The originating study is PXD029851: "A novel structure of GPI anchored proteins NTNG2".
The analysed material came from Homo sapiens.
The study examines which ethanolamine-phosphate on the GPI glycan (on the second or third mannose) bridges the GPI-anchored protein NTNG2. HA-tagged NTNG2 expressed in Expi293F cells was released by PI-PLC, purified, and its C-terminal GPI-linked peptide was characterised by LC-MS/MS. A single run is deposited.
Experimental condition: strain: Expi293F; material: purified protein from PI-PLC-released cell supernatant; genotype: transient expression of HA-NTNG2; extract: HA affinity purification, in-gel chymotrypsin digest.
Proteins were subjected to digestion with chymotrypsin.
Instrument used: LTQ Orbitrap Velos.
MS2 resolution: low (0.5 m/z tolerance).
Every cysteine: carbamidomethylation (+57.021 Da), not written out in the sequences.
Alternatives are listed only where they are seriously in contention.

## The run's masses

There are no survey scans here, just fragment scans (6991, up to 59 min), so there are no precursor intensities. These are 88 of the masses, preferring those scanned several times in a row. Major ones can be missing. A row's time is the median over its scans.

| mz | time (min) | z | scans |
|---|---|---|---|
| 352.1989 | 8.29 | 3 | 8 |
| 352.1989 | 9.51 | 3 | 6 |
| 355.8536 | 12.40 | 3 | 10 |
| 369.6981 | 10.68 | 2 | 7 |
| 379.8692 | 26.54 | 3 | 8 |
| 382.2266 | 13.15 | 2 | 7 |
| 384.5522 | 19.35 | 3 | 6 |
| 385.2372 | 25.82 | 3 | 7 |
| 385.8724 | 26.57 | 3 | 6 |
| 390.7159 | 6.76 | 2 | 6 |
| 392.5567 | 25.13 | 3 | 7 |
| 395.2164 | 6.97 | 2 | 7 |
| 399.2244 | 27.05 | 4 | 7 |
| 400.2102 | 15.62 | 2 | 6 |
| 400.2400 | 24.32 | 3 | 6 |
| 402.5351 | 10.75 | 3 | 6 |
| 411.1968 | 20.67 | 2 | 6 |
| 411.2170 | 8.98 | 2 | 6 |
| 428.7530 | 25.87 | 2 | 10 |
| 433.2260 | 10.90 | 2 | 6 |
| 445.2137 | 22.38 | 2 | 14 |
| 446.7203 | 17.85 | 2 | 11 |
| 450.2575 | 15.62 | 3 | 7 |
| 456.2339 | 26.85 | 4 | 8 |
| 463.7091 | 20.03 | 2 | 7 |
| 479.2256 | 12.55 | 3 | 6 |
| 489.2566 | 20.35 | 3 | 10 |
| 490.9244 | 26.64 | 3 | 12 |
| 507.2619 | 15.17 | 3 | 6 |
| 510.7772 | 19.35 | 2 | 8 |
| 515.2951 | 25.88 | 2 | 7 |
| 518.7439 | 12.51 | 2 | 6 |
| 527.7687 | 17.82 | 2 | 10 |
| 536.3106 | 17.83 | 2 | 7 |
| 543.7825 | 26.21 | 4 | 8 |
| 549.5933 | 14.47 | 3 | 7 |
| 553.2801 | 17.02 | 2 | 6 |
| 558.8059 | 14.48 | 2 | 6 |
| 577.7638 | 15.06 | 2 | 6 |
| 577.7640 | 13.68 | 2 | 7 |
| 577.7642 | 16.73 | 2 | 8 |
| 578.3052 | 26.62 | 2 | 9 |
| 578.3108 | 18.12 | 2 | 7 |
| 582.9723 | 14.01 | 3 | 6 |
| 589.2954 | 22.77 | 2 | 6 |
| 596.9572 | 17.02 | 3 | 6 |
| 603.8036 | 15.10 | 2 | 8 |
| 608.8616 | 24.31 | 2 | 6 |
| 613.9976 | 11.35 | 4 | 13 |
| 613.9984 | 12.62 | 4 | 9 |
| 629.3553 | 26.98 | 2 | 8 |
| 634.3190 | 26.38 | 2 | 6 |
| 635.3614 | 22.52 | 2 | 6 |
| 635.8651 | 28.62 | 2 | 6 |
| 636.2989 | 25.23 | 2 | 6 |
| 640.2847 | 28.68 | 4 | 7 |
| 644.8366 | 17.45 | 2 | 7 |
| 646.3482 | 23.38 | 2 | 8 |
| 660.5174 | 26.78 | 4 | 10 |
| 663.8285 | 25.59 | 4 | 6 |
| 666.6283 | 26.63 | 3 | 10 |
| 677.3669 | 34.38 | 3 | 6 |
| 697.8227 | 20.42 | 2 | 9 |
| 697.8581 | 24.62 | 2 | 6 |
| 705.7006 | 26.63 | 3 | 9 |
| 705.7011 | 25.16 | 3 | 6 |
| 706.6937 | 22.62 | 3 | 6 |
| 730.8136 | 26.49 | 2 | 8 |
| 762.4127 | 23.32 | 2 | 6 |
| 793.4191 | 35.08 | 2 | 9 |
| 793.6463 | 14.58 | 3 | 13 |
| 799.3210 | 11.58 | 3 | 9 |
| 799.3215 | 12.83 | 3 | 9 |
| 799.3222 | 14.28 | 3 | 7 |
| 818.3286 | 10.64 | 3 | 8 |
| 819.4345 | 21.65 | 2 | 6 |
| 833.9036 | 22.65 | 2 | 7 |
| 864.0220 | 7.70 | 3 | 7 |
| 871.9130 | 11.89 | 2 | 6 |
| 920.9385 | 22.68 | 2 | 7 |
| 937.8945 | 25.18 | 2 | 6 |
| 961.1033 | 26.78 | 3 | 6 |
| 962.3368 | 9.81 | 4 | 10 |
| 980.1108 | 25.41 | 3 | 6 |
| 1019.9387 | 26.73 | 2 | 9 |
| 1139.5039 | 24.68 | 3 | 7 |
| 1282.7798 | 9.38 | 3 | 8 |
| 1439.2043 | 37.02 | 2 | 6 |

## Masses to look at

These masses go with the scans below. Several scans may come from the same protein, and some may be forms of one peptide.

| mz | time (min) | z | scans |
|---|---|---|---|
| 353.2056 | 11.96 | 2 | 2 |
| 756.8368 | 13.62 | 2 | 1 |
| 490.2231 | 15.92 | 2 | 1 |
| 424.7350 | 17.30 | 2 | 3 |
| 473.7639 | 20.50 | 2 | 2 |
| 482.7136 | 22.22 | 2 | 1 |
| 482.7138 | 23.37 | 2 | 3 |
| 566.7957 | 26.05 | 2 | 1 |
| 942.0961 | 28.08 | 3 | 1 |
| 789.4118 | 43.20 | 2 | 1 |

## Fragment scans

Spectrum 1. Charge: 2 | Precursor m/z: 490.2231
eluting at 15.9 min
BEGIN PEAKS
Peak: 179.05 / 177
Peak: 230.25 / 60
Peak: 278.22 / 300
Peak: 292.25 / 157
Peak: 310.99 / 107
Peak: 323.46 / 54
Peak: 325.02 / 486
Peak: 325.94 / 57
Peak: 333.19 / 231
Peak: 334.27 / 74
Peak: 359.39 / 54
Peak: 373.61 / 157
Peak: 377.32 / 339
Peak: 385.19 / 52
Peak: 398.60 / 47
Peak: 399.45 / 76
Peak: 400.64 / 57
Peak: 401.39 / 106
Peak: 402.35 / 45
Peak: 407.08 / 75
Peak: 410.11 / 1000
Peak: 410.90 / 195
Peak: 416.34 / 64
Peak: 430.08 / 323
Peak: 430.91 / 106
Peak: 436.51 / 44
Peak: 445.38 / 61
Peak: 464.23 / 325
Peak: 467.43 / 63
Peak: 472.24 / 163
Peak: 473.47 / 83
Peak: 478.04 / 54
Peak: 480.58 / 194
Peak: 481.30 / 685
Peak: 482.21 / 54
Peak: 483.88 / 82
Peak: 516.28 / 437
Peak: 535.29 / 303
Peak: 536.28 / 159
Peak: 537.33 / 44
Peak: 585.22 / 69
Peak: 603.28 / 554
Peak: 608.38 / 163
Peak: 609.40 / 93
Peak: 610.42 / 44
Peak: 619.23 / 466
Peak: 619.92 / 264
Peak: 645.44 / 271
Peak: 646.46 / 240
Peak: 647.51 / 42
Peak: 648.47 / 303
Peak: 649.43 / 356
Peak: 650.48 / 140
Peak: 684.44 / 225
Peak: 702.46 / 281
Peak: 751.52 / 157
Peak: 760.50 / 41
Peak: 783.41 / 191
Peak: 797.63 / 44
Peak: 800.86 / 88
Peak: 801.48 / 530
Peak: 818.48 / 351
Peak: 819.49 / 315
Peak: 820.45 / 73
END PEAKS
Potential peptides:
1) DLTDASVVC - 0.99
Source protein: Galectin-3-binding protein (LGALS3BP, Q08380)
Assigned peaks: 481.30: precursor-H2O^2; 603.28: b_6; 801.48: b_8; 516.28: b_5; 377.32: y_3; 464.23: y_4; 535.29: y_5; 278.22: y_2; 702.46: b_7; 684.44: b_7-H2O; 783.41: b_8-H2O; 179.05: y_1; 751.52: y_7; 585.22: b_6-H2O; 445.38: b_4

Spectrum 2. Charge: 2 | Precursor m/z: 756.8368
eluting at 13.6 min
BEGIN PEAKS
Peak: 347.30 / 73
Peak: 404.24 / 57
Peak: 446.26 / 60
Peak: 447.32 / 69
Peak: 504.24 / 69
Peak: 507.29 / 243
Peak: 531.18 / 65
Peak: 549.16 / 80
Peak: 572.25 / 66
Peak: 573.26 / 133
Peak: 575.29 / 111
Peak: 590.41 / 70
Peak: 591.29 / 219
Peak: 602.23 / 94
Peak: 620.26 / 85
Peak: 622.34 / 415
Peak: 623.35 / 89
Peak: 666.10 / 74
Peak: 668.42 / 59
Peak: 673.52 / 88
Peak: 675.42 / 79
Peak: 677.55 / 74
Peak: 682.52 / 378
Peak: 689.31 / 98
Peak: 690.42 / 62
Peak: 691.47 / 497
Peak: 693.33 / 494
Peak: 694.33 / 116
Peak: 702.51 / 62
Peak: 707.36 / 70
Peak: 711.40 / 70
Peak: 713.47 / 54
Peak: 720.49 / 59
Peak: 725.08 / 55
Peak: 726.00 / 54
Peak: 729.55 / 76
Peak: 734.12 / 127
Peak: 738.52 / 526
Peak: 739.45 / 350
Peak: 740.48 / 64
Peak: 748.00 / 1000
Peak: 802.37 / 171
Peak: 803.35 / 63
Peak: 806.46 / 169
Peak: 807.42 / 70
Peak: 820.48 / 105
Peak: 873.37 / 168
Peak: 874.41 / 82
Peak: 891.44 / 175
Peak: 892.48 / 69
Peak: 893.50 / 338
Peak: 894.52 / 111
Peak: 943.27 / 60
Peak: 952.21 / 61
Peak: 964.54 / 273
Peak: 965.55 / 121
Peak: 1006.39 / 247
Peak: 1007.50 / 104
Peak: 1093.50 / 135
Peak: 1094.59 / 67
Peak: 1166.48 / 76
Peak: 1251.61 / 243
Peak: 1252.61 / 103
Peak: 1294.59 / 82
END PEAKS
Potential peptides:
1) CTGTEASLADCKSL - 0.99
Source protein: Galectin-3-binding protein (LGALS3BP, Q08380)
Assigned peaks: 748.00: precursor-H2O^2; 691.47: b_13^2; 693.33: y_6; 622.34: y_5; 893.50: y_8; 964.54: y_9; 1006.39: b_10; 507.29: y_4; 1251.61: y_12; 891.44: b_9; 802.37: b_8-H2O; 806.46: y_7; 873.37: b_9-H2O; 1093.50: y_10; 965.55: y_9 isotope; 694.33: y_6 isotope; 894.52: y_8 isotope; 820.48: b_8; 1007.50: b_10 isotope; 1252.61: y_12 isotope; 689.31: b_7-H2O; 602.23: b_6-H2O; 623.35: y_5 isotope; 620.26: b_6; 874.41: b_9-H2O isotope; 1294.59: b_12; 549.16: b_5; 675.42: y_6-H2O; 1166.48: b_11; 347.30: y_3; 807.42: y_7 isotope; 707.36: b_7; 892.48: b_9 isotope; 447.32: y_8^2; 1094.59: y_10 isotope; 531.18: b_5-H2O; 803.35: b_8-H2O isotope

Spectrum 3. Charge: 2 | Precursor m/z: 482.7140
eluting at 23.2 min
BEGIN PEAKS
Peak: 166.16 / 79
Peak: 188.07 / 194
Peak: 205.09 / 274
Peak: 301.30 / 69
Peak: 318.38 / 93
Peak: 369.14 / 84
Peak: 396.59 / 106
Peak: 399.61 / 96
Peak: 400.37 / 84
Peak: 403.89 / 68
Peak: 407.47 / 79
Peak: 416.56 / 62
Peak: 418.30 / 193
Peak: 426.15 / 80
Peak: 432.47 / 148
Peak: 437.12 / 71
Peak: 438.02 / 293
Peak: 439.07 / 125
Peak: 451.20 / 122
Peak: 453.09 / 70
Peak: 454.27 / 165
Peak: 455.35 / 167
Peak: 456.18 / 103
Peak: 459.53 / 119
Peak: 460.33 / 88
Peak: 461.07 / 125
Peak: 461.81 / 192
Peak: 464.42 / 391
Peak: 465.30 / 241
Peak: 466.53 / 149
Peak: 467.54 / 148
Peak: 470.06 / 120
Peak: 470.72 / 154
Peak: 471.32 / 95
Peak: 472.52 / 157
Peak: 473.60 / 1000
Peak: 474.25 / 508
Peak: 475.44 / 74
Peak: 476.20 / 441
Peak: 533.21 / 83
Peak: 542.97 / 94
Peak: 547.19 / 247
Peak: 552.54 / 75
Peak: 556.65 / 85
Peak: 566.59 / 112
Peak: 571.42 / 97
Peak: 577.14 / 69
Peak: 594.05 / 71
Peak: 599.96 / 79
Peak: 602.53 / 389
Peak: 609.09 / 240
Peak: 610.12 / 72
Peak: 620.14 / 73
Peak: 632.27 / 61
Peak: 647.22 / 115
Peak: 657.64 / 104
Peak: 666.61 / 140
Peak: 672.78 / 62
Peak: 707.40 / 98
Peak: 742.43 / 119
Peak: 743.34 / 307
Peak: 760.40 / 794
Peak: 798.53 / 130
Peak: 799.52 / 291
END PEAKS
Potential peptides:
1) GTVCDNLW - 0.99
Source protein: Galectin-3-binding protein (LGALS3BP, Q08380)
Assigned peaks: 473.60: precursor-H2O^2; 760.40: b_7; 743.34: b_7-NH3; 205.09: y_1; 547.19: y_4; 418.30: b_4; 432.47: y_3; 742.43: b_7-H2O; 647.22: b_6; 707.40: y_5; 318.38: y_2; 533.21: b_5

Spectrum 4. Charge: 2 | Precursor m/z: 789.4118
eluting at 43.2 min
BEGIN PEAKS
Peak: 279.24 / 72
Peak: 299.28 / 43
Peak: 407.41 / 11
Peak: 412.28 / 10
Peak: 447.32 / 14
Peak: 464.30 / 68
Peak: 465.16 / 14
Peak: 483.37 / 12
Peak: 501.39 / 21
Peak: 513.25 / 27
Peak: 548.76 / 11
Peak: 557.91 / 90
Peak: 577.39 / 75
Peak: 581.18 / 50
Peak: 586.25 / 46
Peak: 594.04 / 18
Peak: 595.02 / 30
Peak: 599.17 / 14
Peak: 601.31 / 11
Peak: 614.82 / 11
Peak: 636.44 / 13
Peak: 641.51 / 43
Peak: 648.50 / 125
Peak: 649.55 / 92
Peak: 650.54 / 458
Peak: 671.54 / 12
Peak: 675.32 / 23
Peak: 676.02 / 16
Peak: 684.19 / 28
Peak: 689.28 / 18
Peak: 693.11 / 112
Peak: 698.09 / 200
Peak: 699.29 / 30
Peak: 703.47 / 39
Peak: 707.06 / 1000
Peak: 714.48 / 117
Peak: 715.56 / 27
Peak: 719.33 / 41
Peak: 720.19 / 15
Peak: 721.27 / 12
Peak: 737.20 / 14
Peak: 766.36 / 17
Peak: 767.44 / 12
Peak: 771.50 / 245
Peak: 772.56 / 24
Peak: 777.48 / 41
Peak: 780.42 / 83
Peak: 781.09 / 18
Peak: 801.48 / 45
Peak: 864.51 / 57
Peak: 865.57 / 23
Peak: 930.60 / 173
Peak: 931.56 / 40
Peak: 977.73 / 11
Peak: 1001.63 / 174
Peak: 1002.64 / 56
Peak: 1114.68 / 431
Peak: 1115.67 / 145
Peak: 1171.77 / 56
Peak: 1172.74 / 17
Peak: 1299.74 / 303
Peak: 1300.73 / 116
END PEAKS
Potential peptides:
1) DLSRELSEALGQIF - 0.99
Source protein: Galectin-3-binding protein (LGALS3BP, Q08380)
Assigned peaks: 707.06: b_13^2; 650.54: b_12^2; 1114.68: b_10; 1299.74: b_12; 698.09: b_13-H2O^2; 1001.63: b_9; 930.60: b_8; 1115.67: b_10 isotope; 648.50: y_6; 714.48: b_6; 1300.73: b_12 isotope; 557.91: b_10^2; 780.42: precursor-H2O^2; 577.39: y_5; 279.24: y_2; 464.30: y_4; 864.51: y_8; 1171.77: b_11; 1002.64: b_9 isotope; 801.48: b_7; 777.48: y_7; 931.56: b_8 isotope; 715.56: b_6 isotope; 865.57: y_8 isotope; 501.39: b_9^2; 1172.74: b_11 isotope; 465.16: y_4 isotope

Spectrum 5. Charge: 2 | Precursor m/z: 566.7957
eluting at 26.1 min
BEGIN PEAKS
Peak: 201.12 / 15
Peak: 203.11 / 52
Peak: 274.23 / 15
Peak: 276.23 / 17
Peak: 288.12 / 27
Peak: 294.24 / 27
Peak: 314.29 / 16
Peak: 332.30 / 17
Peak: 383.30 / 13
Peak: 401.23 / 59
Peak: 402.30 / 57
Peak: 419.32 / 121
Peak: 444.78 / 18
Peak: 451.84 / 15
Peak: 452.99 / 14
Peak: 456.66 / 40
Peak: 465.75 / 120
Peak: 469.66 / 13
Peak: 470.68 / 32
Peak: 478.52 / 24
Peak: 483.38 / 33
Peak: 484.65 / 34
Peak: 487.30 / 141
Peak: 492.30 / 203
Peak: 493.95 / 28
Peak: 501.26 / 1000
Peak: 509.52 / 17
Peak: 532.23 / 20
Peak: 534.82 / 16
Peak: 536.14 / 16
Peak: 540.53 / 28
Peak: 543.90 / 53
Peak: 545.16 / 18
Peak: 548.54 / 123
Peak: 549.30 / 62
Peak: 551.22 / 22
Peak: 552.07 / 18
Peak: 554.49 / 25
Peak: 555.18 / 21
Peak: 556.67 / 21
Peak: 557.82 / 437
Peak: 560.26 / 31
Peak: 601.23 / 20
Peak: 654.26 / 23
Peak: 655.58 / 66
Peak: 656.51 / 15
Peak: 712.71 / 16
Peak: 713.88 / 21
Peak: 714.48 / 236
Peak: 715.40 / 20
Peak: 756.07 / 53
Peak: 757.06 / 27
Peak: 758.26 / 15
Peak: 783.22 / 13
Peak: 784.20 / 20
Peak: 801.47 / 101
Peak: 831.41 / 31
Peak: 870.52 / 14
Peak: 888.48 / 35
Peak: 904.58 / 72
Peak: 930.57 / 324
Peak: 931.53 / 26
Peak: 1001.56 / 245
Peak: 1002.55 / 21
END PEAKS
Against scan 4, this peptide measures about 445.23 Da lighter. The peaks in common include that scan's b_6, b_7, b_8, b_9 and b_9^2. Shifted by that mass: scan 4's y_6 to 203.11 (y_2 here), y_7 to 332.30 (y_3 here), y_8 to 419.32 (y_4 here).
Potential peptides:
1) DLSRELSEAL - 0.99
Source protein: Galectin-3-binding protein (LGALS3BP, Q08380)
Assigned peaks: 501.26: b_9^2; 557.82: precursor-H2O^2; 930.57: b_8; 1001.56: b_9; 714.48: b_6; 492.30: b_9-H2O^2; 419.32: y_4; 465.75: b_8^2; 801.47: b_7; 904.58: y_8; 203.11: y_2; 931.53: b_8 isotope; 1002.55: b_9 isotope; 715.40: b_6 isotope; 332.30: y_3

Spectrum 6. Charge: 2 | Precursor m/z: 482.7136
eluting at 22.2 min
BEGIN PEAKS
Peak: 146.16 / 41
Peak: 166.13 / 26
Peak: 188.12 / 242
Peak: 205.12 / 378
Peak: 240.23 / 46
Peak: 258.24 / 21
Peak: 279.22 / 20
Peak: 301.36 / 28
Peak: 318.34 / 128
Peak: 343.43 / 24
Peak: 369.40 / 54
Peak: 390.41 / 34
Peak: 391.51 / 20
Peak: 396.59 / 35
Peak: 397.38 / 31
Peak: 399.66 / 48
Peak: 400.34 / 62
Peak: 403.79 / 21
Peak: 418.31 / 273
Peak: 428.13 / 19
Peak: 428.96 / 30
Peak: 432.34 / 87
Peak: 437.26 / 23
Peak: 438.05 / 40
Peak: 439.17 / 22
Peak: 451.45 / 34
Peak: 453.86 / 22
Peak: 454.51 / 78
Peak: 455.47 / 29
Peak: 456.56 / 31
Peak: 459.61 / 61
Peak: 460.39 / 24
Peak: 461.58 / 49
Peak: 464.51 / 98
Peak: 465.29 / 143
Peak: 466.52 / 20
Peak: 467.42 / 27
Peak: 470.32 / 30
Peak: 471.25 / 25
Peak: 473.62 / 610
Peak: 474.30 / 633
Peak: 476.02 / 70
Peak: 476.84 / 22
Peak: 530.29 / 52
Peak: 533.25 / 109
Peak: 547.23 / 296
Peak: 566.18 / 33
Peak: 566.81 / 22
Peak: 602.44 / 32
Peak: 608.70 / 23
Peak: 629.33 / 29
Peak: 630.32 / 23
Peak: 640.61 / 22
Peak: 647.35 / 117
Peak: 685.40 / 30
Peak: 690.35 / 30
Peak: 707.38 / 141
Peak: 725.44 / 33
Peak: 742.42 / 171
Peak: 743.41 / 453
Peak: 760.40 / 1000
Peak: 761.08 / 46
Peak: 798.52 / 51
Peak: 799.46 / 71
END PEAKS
Same precursor as scan 3. Shared peaks include scan 3's b_5, b_6, b_7, y_1, y_2, y_3, y_4 and y_5.
Potential peptides:
1) GTVCDNLW - 0.99
Source protein: Galectin-3-binding protein (LGALS3BP, Q08380)
Assigned peaks: 760.40: b_7; 473.62: precursor-H2O^2; 743.41: b_7-NH3; 205.12: y_1; 547.23: y_4; 418.31: b_4; 188.12: y_1-NH3; 742.42: b_7-H2O; 707.38: y_5; 318.34: y_2; 647.35: b_6; 533.25: b_5; 432.34: y_3; 400.34: b_4-H2O; 530.29: y_4-NH3; 240.23: b_3-H2O; 690.35: y_5-NH3; 629.33: b_6-H2O; 258.24: b_3

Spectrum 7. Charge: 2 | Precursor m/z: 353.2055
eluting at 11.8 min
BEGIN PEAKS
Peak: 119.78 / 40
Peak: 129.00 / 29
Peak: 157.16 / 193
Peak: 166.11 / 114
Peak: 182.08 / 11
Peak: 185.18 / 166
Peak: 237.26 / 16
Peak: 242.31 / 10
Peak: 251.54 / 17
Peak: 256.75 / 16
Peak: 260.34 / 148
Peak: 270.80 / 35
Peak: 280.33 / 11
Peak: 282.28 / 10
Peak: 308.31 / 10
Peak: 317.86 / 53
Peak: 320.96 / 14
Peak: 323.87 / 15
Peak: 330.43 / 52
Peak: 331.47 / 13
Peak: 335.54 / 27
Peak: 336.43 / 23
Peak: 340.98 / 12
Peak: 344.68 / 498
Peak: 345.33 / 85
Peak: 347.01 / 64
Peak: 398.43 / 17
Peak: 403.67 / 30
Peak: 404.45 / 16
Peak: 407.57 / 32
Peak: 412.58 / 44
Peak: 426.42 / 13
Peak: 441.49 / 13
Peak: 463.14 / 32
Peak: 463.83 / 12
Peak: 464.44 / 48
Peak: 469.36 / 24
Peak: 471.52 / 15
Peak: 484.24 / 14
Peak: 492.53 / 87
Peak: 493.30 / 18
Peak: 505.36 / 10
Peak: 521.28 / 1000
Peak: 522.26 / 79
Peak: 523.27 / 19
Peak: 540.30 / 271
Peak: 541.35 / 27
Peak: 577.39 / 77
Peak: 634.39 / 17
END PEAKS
Potential peptides:
1) ALGRAAF - 0.99
Source protein: Galectin-3-binding protein (LGALS3BP, Q08380)
Assigned peaks: 521.28: y_5; 540.30: b_6; 157.16: a_2; 185.18: b_2; 166.11: y_1; 317.86: y_6^2; 464.44: y_4; 541.35: b_6 isotope; 469.36: b_5

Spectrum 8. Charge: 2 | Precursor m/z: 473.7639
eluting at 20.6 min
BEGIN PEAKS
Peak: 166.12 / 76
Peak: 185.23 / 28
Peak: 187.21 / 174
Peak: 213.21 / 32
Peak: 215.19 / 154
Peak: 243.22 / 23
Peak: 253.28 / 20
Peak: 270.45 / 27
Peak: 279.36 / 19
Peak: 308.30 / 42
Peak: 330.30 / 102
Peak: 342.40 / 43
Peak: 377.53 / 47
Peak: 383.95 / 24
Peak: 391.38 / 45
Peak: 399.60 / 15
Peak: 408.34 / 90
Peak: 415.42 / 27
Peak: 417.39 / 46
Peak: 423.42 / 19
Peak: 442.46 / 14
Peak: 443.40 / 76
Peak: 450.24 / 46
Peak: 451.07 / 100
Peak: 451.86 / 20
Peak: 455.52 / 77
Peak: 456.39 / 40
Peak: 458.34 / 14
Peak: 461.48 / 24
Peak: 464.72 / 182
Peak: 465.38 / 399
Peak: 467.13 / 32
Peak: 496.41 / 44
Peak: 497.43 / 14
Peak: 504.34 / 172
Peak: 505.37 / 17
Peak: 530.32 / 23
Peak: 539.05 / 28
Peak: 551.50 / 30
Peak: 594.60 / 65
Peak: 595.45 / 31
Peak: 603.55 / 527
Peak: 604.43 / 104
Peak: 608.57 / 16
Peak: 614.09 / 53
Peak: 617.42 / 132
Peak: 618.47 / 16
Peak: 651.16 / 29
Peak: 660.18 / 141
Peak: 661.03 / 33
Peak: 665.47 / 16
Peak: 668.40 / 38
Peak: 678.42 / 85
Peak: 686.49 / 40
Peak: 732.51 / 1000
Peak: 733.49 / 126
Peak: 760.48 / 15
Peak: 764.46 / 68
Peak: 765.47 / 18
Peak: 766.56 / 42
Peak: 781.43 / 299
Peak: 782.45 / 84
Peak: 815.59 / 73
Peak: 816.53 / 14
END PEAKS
Potential peptides:
1) TLDLSREL - 0.99
Source protein: Galectin-3-binding protein (LGALS3BP, Q08380)
Assigned peaks: 732.51: y_6; 464.72: precursor-H2O^2; 187.21: a_2; 504.34: y_4; 215.19: b_2; 617.42: y_5; 733.49: y_6 isotope; 330.30: b_3; 408.34: b_7^2; 443.40: b_4; 815.59: b_7; 417.39: y_3; 686.49: b_6; 668.40: b_6-H2O; 530.32: b_5; 243.22: y_2-H2O; 505.37: y_4 isotope; 618.47: y_5 isotope; 816.53: b_7 isotope

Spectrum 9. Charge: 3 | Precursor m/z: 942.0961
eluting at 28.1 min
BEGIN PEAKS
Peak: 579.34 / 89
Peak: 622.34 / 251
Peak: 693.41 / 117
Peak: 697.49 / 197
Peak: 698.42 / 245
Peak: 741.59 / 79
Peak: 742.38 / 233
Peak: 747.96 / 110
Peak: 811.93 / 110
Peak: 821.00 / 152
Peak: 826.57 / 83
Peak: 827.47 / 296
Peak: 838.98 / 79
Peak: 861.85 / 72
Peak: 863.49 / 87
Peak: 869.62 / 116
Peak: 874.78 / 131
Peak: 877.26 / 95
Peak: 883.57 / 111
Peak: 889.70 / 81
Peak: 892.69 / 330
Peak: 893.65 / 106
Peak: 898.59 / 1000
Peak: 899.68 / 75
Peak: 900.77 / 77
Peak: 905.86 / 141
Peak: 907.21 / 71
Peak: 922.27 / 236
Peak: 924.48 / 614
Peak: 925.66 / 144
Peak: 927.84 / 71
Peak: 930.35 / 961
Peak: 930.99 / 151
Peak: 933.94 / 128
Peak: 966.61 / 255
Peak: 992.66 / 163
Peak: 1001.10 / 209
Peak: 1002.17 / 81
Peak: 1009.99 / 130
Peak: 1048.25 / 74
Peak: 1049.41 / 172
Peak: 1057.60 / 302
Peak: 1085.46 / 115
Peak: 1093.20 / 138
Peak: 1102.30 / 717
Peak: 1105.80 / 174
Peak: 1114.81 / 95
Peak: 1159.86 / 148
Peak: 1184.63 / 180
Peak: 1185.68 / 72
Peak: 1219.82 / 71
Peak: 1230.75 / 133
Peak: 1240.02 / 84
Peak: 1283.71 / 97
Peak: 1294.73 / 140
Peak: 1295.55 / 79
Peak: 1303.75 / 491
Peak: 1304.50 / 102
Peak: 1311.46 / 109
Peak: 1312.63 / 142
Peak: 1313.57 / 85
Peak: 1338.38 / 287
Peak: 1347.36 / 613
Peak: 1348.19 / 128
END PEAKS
Compared with scan 2, this peptide measures about 1311.61 Da heavier. The peaks in common include that scan's y_5 and y_6. Shifted by that mass, divided by the ion's charge: scan 2's b_13^2 to 1347.36 (b_26^2 here).
Potential peptides:
1) GQGSGPIMLDEVQCTGTEASLADCKSL - 0.99
Source protein: Galectin-3-binding protein (LGALS3BP, Q08380)
Assigned peaks: 1102.30: b_22^2; 1347.36: b_26^2; 1303.75: b_25^2; 1057.60: b_21-H2O^2; 966.61: b_19^2; 622.34: y_5; 1001.10: b_20-H2O^2; 1184.63: b_12; 1049.41: y_19^2; 992.66: y_18^2; 821.00: y_15^2; 930.99: b_18^2; 1159.86: b_23^2; 1312.63: b_13; 1230.75: b_24-H2O^2; 1009.99: b_20^2; 693.41: y_6; 1085.46: b_11; 1114.81: y_20^2; 579.34: b_7-H2O; 1313.57: b_13 isotope; 1185.68: b_12 isotope; 1219.82: y_22^2

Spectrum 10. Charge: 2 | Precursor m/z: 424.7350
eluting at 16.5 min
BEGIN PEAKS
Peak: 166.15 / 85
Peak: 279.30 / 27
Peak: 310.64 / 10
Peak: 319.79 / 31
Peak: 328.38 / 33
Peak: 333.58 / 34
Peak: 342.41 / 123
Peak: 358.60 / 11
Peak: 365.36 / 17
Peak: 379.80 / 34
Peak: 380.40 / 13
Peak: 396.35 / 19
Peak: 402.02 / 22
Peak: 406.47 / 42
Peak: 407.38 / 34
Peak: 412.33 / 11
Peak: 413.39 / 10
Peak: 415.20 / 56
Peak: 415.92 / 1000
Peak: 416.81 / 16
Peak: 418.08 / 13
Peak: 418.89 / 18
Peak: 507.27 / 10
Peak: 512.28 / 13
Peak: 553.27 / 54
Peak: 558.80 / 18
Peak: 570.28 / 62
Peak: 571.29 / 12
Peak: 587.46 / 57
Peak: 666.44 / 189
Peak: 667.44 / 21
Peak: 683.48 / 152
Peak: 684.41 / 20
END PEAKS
Potential peptides:
1) QGRVEIF - 0.90
Source protein: Galectin-3-binding protein (LGALS3BP, Q08380)
Assigned peaks: 415.92: precursor-H2O^2; 666.44: b_6-NH3; 683.48: b_6; 342.41: b_3 or b_6^2; 166.15: y_1; 570.28: b_5; 553.27: b_5-NH3; 279.30: y_2; 667.44: b_6-NH3 isotope; 684.41: b_6 isotope; 571.29: b_5 isotope

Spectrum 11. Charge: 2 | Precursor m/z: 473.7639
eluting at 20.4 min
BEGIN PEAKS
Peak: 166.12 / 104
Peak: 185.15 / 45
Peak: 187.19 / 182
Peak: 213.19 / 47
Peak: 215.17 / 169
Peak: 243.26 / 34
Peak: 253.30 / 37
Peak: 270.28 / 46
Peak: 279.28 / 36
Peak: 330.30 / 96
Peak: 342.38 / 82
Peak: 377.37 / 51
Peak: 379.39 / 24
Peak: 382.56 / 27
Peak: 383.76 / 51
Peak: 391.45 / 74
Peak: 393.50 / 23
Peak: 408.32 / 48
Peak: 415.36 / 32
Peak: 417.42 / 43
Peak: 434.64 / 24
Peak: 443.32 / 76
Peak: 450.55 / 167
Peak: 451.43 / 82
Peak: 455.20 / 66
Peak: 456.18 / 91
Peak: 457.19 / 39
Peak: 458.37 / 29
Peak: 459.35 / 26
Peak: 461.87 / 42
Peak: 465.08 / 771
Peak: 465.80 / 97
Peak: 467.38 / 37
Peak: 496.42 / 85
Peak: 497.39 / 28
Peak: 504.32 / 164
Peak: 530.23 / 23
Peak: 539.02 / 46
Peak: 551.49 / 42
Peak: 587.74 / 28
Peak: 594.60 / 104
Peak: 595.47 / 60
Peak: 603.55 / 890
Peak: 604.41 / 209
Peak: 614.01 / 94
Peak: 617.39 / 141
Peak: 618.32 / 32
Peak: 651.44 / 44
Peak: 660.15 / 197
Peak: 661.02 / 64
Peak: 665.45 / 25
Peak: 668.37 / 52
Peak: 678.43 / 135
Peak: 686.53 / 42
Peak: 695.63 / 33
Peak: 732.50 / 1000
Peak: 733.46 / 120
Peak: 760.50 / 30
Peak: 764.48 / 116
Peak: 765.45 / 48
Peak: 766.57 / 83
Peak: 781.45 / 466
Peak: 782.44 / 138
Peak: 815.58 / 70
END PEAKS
The same precursor as scan 8 and at about the same time. The peaks in common include scan 8's b_4, b_5, b_6, b_7, y_3, y_4, y_5 and y_6.
Potential peptides:
1) TLDLSREL - 0.99
Source protein: Galectin-3-binding protein (LGALS3BP, Q08380)
Assigned peaks: 732.50: y_6; 465.08: precursor-H2O^2; 187.19: a_2; 215.17: b_2; 504.32: y_4; 617.39: y_5; 733.46: y_6 isotope; 330.30: b_3; 443.32: b_4; 815.58: b_7; 668.37: b_6-H2O; 417.42: y_3; 686.53: b_6; 243.26: y_2-H2O; 618.32: y_5 isotope; 530.23: b_5

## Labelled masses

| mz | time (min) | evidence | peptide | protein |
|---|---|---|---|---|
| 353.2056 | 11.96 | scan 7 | ALGRAAF | LGALS3BP |
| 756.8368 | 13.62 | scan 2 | CTGTEASLADCKSL | LGALS3BP |
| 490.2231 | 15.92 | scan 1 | DLTDASVVC | LGALS3BP |
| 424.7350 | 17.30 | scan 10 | QGRVEIF | LGALS3BP |
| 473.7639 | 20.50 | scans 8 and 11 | TLDLSREL | LGALS3BP |
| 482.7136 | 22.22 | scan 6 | GTVCDNLW | LGALS3BP |
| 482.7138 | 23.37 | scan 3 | GTVCDNLW | LGALS3BP |
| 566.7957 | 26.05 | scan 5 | DLSRELSEAL | LGALS3BP |
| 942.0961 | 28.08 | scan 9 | GQGSGPIMLDEVQCTGTEASLADCKSL | LGALS3BP |
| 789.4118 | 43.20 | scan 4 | DLSRELSEALGQIF | LGALS3BP |

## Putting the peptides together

- Scans 1, 2, 3, 4, 5, 6, 7, 8, 9, 10 and 11: 9 peptides of Galectin-3-binding protein (LGALS3BP, Q08380). These scans cover residues 34-40, 46-62, 73-106 and 132-147 of its 585 residues.